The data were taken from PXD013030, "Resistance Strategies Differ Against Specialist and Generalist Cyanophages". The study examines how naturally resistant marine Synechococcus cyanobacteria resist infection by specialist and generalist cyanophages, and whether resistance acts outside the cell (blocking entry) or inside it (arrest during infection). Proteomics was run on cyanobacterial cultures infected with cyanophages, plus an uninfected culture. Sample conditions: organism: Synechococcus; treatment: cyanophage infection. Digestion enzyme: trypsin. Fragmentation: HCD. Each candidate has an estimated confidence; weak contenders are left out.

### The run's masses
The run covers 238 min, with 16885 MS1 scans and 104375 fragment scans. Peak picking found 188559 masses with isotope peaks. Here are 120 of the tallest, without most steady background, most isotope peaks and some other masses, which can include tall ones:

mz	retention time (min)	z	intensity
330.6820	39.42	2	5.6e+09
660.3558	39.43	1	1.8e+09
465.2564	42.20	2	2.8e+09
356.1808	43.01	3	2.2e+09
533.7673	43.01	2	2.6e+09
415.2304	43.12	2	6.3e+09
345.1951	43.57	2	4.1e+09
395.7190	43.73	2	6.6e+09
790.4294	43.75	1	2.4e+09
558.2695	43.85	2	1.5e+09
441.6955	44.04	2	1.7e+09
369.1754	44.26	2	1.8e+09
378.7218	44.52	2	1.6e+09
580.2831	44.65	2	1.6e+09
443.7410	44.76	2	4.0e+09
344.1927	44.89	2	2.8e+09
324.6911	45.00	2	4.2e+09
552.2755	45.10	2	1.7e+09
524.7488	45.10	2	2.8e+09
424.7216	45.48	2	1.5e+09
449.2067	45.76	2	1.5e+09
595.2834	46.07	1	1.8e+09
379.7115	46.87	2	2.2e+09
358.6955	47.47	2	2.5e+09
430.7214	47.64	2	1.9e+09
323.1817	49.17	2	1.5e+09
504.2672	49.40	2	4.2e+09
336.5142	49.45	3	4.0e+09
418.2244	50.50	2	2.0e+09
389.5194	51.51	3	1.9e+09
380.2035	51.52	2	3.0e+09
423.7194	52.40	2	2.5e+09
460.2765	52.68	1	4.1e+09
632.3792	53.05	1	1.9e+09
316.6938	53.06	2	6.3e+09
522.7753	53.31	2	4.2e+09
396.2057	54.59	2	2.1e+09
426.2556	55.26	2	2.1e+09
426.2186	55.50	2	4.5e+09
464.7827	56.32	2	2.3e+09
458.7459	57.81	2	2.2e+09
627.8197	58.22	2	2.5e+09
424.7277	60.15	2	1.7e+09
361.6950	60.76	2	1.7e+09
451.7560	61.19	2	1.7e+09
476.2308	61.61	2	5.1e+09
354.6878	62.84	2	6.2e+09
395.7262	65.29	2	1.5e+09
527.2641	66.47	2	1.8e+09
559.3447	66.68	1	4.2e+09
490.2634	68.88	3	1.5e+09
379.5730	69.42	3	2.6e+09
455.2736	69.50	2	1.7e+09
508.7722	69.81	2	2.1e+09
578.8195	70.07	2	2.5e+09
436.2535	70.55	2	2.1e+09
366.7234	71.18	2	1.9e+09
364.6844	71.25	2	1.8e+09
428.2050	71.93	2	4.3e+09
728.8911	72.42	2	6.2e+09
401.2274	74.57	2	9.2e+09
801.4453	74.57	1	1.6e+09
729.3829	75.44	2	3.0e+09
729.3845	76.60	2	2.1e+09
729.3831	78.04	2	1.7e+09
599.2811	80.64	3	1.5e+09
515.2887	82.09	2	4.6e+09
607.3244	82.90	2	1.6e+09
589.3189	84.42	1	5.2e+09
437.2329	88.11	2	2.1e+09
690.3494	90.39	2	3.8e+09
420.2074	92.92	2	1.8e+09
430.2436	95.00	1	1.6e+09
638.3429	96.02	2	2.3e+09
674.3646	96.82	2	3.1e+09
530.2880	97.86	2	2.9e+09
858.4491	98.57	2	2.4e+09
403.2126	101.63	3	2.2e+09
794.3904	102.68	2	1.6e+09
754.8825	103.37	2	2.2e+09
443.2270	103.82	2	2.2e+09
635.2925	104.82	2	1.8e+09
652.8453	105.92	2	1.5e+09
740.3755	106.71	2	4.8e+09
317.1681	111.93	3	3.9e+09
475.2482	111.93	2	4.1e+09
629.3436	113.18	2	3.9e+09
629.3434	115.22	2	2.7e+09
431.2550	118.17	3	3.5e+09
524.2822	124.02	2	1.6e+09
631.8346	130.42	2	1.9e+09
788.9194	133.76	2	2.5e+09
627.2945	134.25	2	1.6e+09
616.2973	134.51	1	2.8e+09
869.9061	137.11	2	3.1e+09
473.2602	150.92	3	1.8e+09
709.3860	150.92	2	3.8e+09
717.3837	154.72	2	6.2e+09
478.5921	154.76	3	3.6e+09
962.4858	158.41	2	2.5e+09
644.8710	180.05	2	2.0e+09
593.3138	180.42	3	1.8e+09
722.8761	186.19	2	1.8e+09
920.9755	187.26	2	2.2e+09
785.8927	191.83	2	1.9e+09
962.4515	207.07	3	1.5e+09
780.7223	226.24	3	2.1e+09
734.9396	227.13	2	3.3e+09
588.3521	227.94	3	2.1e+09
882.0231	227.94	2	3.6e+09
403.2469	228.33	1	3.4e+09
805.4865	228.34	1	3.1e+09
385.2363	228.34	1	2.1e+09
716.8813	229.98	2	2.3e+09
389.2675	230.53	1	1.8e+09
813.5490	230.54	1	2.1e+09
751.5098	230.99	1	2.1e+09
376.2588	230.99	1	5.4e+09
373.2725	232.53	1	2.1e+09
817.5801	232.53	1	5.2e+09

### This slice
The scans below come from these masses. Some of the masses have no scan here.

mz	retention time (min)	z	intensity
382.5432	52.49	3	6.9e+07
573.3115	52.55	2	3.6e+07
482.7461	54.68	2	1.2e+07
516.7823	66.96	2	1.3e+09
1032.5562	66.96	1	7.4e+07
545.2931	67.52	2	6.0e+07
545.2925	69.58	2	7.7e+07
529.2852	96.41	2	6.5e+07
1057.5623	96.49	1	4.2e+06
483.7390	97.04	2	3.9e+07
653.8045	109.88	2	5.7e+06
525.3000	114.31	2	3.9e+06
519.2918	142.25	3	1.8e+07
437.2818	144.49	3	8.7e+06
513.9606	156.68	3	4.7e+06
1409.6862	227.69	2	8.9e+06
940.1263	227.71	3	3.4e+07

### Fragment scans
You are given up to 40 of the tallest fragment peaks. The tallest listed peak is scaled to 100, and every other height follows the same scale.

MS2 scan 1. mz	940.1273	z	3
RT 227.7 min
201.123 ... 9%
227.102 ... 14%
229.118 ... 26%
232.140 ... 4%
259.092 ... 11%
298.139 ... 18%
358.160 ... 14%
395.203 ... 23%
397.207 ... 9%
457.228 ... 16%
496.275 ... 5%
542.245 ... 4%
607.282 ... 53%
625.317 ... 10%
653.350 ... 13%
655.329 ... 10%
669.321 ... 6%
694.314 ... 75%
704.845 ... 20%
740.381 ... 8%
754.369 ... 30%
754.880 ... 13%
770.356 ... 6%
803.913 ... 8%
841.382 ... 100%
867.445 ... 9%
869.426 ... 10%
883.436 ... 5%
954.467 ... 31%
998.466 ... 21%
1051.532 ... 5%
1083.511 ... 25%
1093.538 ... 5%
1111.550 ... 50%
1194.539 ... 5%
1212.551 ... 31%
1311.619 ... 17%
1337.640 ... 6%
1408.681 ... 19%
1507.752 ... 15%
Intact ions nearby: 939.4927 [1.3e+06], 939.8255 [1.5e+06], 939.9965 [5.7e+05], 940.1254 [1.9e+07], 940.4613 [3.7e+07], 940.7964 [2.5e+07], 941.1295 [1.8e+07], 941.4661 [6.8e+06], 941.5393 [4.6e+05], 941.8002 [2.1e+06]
Interpreted peaks: y2 = 232.140; y3 = 395.203; y5 = 607.282; y6 = 694.314; y7 = 841.382; y8 = 954.467; y9 = 1083.511; y10 = 1212.551; y11 = 1311.619; b2 = 229.118; b4 = 457.228; b6 = 653.350; b7 = 740.381; b8 = 869.426; b9 = 998.466; b10 = 1111.550; b12 = 1337.640; b13 = 1408.681; b14 = 1507.752; y10-H2O = 1194.539; b10-H2O = 1093.538; a2 = 201.123; int PE = 227.102; int EE = 259.092; int PEA = 298.139; int ELD = 358.160; int PEAV = 397.207; int PEAVV = 496.275; int PVSEE = 542.245; int PEAVVE = 625.317; int PVSEEL = 655.329
Best candidate: VELDPVSEELPEAVVEEIFSPDYGR
Reliability: confident, 99%

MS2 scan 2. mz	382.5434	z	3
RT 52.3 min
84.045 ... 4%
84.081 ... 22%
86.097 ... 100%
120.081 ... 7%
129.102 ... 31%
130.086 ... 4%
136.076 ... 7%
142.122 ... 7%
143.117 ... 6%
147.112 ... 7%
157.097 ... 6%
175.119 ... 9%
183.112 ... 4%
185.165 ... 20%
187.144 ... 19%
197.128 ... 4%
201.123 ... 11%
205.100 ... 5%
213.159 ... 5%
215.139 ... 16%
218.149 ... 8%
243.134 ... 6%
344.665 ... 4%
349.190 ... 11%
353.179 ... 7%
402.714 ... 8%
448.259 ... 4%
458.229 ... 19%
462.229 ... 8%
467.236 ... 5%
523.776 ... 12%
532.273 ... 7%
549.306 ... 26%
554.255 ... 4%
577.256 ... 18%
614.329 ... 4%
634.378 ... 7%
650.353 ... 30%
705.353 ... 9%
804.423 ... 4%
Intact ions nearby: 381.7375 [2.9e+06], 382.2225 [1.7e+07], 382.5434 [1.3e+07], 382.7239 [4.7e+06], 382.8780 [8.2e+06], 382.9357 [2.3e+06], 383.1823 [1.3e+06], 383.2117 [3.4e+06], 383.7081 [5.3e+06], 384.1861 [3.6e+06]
Interpreted peaks: y1 = 175.119; y4 = 462.229; y5 = 577.256; y6 = 705.353; y6²⁺ = 353.179; y7 = 804.423; y7²⁺ = 402.714; y8²⁺ = 467.236; y9²⁺ = 523.776; b2 = 213.159; y6-NH3²⁺ = 344.665; y8-H2O²⁺ = 458.229; a2 = 185.165; int LE-CO = 215.139; int LE = 243.134; imm E-H2O = 84.045; imm K-NH3 = 84.081; imm L/I = 86.097
Best candidate: VLEVKDEASR
Reliability: confident, 99%

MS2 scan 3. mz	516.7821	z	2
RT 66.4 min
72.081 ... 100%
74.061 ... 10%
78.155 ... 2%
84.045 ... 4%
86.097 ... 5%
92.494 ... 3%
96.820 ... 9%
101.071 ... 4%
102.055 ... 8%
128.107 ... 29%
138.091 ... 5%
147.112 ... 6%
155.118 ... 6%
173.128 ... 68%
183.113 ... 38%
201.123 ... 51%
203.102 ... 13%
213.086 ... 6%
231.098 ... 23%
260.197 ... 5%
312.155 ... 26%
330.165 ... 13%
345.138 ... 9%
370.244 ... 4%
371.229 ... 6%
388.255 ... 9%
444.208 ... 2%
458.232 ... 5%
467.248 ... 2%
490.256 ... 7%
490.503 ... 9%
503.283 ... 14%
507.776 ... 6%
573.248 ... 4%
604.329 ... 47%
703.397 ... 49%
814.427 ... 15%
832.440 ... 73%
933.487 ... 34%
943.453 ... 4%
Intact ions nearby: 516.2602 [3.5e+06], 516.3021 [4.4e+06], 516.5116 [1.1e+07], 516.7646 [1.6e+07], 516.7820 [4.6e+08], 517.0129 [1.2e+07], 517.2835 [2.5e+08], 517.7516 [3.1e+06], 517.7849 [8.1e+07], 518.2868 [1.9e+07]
Interpreted peaks: y1 = 147.112; y2 = 260.197; y3 = 388.255; y4 = 503.283; y5 = 604.329; y6 = 703.397; y7 = 832.440; y8 = 933.487; y8²⁺ = 467.248; b2 = 201.123; b3 = 330.165; y3-H2O = 370.244; y3-NH3 = 371.229; y7-H2O = 814.427; b2-H2O = 183.113; b3-H2O = 312.155; a2 = 173.128; precursor-H2O²⁺ = 507.776; int TE-CO = 203.102; int TE-H2O = 213.086; int TE = 231.098; int TDQ = 345.138; int VTDQ = 444.208; imm V = 72.081; imm T = 74.061; imm E-H2O = 84.045; imm L/I = 86.097; imm Q = 101.071; imm E = 102.055
Best candidate: VTEVTDQLK
Reliability: confident, 99%

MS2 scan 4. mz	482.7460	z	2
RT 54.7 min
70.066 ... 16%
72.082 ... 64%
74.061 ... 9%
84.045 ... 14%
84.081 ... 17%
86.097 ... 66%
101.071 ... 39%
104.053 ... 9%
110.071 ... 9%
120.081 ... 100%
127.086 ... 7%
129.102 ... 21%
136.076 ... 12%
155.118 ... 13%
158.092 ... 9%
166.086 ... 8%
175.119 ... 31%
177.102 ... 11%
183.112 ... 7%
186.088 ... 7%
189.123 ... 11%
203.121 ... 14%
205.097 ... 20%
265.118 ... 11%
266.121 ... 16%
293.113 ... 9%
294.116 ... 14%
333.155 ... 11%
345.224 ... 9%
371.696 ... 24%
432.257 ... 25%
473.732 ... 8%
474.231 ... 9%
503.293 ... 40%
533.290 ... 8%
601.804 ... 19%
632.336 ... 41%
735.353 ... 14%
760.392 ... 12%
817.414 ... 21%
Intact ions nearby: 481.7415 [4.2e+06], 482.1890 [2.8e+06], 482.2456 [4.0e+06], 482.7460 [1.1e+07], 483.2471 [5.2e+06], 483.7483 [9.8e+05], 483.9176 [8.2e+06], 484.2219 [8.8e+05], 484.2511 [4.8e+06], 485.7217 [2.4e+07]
Interpreted peaks: y1 = 175.119; y3 = 345.224; y4 = 432.257; y5 = 503.293; y6 = 632.336; y7 = 760.392; y8 = 817.414; b2 = 205.097; b3 = 333.155; y1-NH3 = 158.092; y7-H2O²⁺ = 371.696; a2 = 177.102; precursor-NH3²⁺ = 474.231; int GQ = 186.088; imm V = 72.082; imm E-H2O = 84.045; imm Q = 101.071; imm F = 120.081
Best candidate: FGQEASAVR
Reliability: confident, 99%

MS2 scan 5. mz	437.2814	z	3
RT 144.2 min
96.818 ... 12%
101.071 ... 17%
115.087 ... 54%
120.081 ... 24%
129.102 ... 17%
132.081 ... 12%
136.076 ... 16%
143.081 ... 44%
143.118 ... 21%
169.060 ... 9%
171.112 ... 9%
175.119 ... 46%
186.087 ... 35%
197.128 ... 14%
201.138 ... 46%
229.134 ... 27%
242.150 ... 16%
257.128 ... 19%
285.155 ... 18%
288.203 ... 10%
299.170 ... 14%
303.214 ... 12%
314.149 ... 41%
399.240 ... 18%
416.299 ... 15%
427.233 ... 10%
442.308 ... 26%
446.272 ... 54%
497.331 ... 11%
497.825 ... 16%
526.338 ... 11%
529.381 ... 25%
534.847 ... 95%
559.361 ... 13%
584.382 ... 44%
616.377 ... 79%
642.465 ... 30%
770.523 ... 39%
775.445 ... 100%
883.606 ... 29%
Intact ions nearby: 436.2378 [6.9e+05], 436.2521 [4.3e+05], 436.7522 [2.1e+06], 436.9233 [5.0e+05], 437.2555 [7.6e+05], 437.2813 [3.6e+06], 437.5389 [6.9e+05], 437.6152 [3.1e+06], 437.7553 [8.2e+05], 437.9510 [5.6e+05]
Interpreted peaks: y1 = 175.119; y2 = 303.214; y3 = 416.299; y4 = 529.381; y5 = 642.465; y6 = 770.523; y7 = 883.606; y7²⁺ = 442.308; y9²⁺ = 534.847; y10²⁺ = 584.382; b2 = 143.081; b3 = 242.150; b4 = 299.170; b5 = 427.233; y8-NH3²⁺ = 497.825; y9-NH3²⁺ = 526.338; b11-H2O²⁺ = 559.361; a2 = 115.087; int AV-CO = 143.118; int AV = 171.112; int GQ = 186.087; int VGQ = 285.155; imm Q = 101.071
Best candidate: AAVGQLQLLIKR
Reliability: confident, 99%

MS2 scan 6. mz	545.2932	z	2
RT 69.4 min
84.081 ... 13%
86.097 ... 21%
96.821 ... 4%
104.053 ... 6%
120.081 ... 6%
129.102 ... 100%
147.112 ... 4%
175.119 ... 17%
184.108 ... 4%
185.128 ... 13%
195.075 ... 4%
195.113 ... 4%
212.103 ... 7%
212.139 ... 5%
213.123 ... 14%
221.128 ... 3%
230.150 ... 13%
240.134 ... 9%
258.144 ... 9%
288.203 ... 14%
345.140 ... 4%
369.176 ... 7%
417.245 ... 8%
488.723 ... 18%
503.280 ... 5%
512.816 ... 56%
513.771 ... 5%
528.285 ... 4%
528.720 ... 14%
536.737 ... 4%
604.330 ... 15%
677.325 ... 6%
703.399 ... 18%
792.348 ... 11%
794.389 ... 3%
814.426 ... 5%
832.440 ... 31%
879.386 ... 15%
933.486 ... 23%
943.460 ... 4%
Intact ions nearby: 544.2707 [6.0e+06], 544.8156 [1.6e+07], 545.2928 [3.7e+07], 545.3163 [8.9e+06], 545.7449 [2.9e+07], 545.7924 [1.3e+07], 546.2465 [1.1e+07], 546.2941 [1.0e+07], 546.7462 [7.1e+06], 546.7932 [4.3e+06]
Compared with scan 3, the neutral mass is about 57.02 Da heavier. The peaks in common include scan 3's y1, y4, y5, y6, y7 and y8. Shifted by that mass: that scan's b2 to 258.144.
Interpreted peaks: y1 = 147.112; y4 = 503.280; y5 = 604.330; y6 = 703.399; y7 = 832.440; y8 = 933.486; b2 = 258.144; y7-H2O = 814.426; b2-H2O = 240.134; b3-H2O = 369.176; a1 = 129.102; a2 = 230.150; int TDQ = 345.140; imm K-NH3 = 84.081; imm L/I = 86.097
Best candidate: (cam)-VTEVTDQLK
Reliability: likely, 80%

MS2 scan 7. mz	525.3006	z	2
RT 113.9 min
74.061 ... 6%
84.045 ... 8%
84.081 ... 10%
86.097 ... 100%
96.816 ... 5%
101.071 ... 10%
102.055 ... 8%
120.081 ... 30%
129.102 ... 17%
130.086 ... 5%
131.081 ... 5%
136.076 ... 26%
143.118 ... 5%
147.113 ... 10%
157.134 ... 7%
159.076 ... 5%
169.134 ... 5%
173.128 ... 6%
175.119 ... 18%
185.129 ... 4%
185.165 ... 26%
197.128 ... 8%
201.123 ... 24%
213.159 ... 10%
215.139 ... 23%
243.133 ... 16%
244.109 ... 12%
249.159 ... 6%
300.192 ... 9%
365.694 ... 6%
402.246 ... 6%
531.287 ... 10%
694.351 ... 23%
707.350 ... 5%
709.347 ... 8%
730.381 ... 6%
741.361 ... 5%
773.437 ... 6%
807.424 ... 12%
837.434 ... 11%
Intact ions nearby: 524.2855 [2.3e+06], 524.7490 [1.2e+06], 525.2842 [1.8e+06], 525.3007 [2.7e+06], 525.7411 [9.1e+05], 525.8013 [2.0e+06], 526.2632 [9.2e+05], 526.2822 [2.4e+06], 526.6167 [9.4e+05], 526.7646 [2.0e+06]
Interpreted peaks: y1 = 147.113; y7 = 837.434; b2 = 213.159; y1-H2O = 129.102; y1-NH3 = 130.086; y7-CH4SO = 773.437; a2 = 185.165; imm T = 74.061; imm E-H2O = 84.045; imm K-NH3 = 84.081; imm L/I = 86.097; imm E = 102.055
Best candidate: VLEM(ox)LTSLK
Reliability: probable, 90%

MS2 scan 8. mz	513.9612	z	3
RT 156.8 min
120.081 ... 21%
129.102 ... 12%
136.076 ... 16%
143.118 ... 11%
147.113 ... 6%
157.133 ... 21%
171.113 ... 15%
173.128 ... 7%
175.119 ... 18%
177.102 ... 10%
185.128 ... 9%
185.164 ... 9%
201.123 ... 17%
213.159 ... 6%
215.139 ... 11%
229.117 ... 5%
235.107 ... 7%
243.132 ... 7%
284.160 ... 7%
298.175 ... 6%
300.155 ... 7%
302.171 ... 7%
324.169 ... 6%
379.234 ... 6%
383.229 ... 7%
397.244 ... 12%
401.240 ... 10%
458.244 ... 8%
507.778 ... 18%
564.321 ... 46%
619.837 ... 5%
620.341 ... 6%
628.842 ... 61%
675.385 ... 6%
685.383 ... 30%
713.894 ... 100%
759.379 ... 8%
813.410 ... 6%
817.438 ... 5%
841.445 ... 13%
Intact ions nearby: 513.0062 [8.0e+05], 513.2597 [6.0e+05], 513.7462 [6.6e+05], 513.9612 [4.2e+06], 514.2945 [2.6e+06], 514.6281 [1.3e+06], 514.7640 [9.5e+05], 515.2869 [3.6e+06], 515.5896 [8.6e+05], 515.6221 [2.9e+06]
Interpreted peaks: y1 = 175.119; y6 = 759.379; y7²⁺ = 458.244; y8²⁺ = 507.778; y9²⁺ = 564.321; y10²⁺ = 628.842; y11²⁺ = 685.383; y12²⁺ = 713.894; b2 = 171.113; y10-H2O²⁺ = 619.837; a2 = 143.118; int LV-CO = 185.164; int LV = 213.159; int LE-CO = 215.139; int LE = 243.132; int GLE = 300.155; y10-H2O²⁺ iso1 = 620.341
Best candidate: LGLELVRPNLMER
Reliability: confident, 99%

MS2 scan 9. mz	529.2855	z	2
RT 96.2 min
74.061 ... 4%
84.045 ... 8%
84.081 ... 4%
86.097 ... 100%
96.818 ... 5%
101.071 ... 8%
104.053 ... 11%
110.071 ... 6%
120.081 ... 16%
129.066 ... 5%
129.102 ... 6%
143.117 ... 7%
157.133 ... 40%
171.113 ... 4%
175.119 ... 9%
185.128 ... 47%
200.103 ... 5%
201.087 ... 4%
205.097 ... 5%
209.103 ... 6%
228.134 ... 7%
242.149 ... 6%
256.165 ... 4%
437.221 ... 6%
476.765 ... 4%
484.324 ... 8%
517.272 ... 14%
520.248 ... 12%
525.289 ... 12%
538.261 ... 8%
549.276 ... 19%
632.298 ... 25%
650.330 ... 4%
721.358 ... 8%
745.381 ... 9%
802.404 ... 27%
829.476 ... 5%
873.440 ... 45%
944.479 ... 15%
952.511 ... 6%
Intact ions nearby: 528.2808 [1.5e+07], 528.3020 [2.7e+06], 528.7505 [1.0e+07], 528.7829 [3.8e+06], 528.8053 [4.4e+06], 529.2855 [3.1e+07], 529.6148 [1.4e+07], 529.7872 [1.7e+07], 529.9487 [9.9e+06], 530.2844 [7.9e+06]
Interpreted peaks: y1 = 175.119; y4 = 517.272; y5 = 632.298; y6 = 745.381; y7 = 802.404; y8 = 873.440; y8²⁺ = 437.221; y9 = 944.479; b2 = 185.128; b3 = 256.165; a2 = 157.133; int AG-CO = 101.071; int AG = 129.066; int GL-CO = 143.117; int GL = 171.113; int AAG = 200.103; int AGL = 242.149; imm L/I = 86.097
Best candidate: LAAGLDNVT(fo)R
Reliability: probable, 85%

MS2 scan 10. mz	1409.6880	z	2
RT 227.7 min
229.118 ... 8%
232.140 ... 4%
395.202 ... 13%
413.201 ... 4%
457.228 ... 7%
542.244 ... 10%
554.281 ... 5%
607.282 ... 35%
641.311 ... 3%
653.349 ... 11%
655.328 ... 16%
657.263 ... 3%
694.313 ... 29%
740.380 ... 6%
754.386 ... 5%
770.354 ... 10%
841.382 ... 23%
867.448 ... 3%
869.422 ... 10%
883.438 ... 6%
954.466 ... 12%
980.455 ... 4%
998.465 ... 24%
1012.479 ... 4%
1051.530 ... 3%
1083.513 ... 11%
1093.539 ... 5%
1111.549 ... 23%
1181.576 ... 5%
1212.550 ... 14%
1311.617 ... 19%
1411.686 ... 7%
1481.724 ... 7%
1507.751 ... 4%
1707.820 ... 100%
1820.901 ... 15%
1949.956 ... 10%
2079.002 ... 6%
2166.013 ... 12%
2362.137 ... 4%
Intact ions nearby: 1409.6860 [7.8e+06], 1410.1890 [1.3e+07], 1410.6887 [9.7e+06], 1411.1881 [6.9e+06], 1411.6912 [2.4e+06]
The same neutral mass as scan 1, in a different charge state and at about the same time. Recurring here: that scan's y3, y5, y6, y7, y8, y9, y10 and y11.
Interpreted peaks: y2 = 232.140; y3 = 395.202; y5 = 607.282; y6 = 694.313; y7 = 841.382; y8 = 954.466; y9 = 1083.513; y10 = 1212.550; y11 = 1311.617; y13 = 1481.724; y15 = 1707.820; y16 = 1820.901; y17 = 1949.956; y18 = 2079.002; y19 = 2166.013; y21 = 2362.137; y21²⁺ = 1181.576; b2 = 229.118; b4 = 457.228; b5 = 554.281; b6 = 653.349; b7 = 740.380; b8 = 869.422; b9 = 998.465; b10 = 1111.549; b14 = 1507.751; b9-H2O = 980.455; b10-H2O = 1093.539; int PVSE = 413.201; int PVSEE = 542.244; int PVSEEL = 655.328
Best candidate: VELDPVSEELPEAVVEEIFSPDYGR
Reliability: confident, 99%

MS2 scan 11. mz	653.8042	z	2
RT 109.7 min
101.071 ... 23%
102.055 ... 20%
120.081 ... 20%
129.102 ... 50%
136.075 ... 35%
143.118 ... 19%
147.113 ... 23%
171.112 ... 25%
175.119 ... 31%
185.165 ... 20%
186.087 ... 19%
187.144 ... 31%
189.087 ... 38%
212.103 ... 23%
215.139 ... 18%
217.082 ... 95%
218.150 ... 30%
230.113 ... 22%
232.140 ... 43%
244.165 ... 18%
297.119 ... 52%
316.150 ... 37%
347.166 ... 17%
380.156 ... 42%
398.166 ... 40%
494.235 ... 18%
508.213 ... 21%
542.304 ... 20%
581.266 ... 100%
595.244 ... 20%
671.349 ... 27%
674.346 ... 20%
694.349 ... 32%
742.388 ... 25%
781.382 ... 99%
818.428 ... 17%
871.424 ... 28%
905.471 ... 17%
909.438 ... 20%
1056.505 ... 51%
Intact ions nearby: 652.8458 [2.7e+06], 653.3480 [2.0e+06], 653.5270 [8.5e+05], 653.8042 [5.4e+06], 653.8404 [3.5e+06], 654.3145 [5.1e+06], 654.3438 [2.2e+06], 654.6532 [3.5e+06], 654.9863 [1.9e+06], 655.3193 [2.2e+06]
Interpreted peaks: y1 = 175.119; y2 = 232.140; y3 = 347.166; y4 = 494.235; y5 = 581.266; y6 = 694.349; y7 = 781.382; y8 = 909.438; b3 = 297.119; b4 = 398.166; b4-H2O = 380.156; b5-H2O = 508.213; b6-H2O = 595.244; int GQ = 186.087; int QT-H2O = 212.103; int QT = 230.113; imm Q = 101.071; imm F = 120.081
Best candidate: (pyro)-QGQTQSISFDGR
Reliability: confident, 99%

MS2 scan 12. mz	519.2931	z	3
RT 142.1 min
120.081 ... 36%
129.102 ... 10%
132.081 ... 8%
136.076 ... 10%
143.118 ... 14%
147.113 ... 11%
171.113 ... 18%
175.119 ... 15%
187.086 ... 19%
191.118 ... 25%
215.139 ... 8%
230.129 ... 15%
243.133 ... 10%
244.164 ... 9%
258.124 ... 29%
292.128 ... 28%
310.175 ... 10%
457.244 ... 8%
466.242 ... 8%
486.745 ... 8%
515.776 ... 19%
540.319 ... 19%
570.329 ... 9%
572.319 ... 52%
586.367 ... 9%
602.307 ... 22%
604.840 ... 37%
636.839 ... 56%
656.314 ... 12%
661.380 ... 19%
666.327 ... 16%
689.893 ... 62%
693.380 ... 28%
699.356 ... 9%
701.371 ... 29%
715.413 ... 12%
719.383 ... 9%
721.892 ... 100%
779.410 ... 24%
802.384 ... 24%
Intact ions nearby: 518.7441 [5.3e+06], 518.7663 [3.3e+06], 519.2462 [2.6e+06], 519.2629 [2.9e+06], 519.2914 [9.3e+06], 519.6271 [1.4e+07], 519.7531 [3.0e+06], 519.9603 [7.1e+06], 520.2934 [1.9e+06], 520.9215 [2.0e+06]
Compared with scan 8, this peptide measures about 16.00 Da heavier. The peaks in common include that scan's b2 and y1. Moved by the same mass, divided by the ion's charge: that scan's y7²⁺ to 466.242, y8²⁺ to 515.776, y9²⁺ to 572.319, y10²⁺ to 636.839, y11²⁺ to 693.380.
Interpreted peaks: y1 = 175.119; y7²⁺ = 466.242; y8²⁺ = 515.776; y9²⁺ = 572.319; y10²⁺ = 636.839; y11²⁺ = 693.380; y12²⁺ = 721.892; b2 = 171.113; y9-CH4SO²⁺ = 540.319; y10-CH4SO²⁺ = 604.840; y11-CH4SO²⁺ = 661.380; y12-CH4SO²⁺ = 689.893; a2 = 143.118
Best candidate: LGLELVRPNLM(ox)ER
Reliability: confident, 99%

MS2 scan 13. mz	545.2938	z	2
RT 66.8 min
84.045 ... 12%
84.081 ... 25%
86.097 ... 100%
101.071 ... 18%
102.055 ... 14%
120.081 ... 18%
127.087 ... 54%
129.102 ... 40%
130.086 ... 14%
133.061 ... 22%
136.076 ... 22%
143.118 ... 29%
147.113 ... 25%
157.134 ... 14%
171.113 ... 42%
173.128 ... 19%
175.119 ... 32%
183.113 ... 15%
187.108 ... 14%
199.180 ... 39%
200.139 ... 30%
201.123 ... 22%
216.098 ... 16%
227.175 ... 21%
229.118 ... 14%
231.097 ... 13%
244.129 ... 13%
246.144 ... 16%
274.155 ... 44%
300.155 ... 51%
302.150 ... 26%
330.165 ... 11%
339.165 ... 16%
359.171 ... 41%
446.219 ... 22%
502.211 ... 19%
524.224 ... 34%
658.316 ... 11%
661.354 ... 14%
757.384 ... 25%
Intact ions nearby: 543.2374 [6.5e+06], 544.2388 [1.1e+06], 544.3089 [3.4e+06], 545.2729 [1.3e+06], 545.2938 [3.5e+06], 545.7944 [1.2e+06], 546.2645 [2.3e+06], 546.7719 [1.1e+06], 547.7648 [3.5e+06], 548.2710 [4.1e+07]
Relative to scan 3, the neutral mass is about 57.02 Da heavier. Shared peaks include scan 3's b2, b3 and y1. Shifted by that mass: that scan's y5 to 661.354.
Interpreted peaks: y1 = 147.113; y5 = 661.354; b2 = 201.123; b3 = 330.165; y1-H2O = 129.102; y1-NH3 = 130.086; b2-H2O = 183.113; a2 = 173.128; int EVTD(cam) = 502.211; imm E-H2O = 84.045; imm K-NH3 = 84.081; imm L/I = 86.097; imm Q = 101.071; imm E = 102.055
Best candidate: VTEVTD(cam)QLK
Reliability: likely, 65%

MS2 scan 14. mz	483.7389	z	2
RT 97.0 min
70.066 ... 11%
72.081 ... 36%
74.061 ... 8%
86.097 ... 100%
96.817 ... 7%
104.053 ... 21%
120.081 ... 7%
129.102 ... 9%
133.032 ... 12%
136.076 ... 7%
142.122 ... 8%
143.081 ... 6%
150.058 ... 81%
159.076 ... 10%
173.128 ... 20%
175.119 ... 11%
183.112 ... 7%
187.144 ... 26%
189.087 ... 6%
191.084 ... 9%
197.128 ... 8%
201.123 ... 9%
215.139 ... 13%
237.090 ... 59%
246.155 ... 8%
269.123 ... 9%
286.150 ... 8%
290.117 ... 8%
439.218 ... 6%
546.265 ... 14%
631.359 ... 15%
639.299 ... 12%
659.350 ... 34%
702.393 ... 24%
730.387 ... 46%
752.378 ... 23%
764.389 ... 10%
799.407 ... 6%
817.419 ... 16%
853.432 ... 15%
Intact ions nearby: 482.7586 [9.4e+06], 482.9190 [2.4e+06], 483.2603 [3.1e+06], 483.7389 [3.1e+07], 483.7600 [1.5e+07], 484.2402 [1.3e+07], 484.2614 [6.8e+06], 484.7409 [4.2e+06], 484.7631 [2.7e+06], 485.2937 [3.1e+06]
Interpreted peaks: y1 = 150.058; y2 = 237.090; b2 = 286.150; b4 = 546.265; b5 = 659.350; b6 = 730.387; b7 = 817.419; y3-H2O = 290.117; b2-NH3 = 269.123; b7-H2O = 799.407; a5 = 631.359; a6 = 702.393; int AS = 159.076; imm P = 70.066; imm L/I = 86.097; imm M = 104.053; imm Y = 136.076
Best candidate: ERPYLASM
Reliability: confident, 98%

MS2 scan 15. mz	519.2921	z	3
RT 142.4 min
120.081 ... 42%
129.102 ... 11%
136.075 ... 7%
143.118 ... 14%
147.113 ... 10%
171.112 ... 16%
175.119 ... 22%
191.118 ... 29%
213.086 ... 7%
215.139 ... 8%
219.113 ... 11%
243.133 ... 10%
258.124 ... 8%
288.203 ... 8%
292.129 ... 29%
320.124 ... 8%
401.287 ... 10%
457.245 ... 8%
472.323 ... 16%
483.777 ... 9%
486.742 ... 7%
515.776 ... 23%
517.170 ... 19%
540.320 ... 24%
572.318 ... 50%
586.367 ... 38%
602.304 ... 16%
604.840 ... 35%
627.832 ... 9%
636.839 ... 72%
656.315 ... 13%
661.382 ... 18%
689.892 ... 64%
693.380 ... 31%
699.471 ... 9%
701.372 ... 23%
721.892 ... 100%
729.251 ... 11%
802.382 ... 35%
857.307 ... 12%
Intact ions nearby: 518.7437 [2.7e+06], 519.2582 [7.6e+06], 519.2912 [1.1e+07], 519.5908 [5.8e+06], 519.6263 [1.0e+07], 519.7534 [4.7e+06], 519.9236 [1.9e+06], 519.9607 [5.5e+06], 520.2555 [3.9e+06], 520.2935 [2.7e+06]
The same precursor as scan 12 and at about the same time. Shared peaks include that scan's b2, y1, y8²⁺, y9²⁺, y10²⁺, y11²⁺ and y12²⁺.
Interpreted peaks: y1 = 175.119; y8²⁺ = 515.776; y9²⁺ = 572.318; y10²⁺ = 636.839; y11²⁺ = 693.380; y12²⁺ = 721.892; b2 = 171.112; y8-CH4SO²⁺ = 483.777; y9-CH4SO²⁺ = 540.320; y10-CH4SO²⁺ = 604.840; y10-H2O²⁺ = 627.832; y11-CH4SO²⁺ = 661.382; y12-CH4SO²⁺ = 689.892; a2 = 143.118
Best candidate: LGLELVRPNLM(ox)ER
Reliability: confident, 99%
Probably co-isolated: C(cam)PGDSPDQLNALIR, 3+, precursor 519.26. Ions: y2 = 288.203; y3 = 401.287; y4 = 472.323; b5 = 517.170; y5 = 586.367; b7 = 729.251; b8 = 857.307

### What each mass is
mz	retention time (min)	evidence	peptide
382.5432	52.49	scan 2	VLEVKDEASR
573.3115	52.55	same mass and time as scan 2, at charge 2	VLEVKDEASR
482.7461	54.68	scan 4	FGQEASAVR
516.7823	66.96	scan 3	VTEVTDQLK
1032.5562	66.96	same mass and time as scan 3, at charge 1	VTEVTDQLK
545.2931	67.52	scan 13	VTEVTD(cam)QLK (uncertain)
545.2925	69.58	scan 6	(cam)-VTEVTDQLK (uncertain)
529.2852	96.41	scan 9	LAAGLDNVT(fo)R
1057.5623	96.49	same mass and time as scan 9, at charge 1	LAAGLDNVT(fo)R
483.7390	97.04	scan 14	ERPYLASM
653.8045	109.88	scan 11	(pyro)-QGQTQSISFDGR
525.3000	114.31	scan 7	VLEM(ox)LTSLK
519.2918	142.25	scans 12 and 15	LGLELVRPNLM(ox)ER
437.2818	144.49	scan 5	AAVGQLQLLIKR
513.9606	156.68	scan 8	LGLELVRPNLMER
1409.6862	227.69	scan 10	VELDPVSEELPEAVVEEIFSPDYGR
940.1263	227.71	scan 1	VELDPVSEELPEAVVEEIFSPDYGR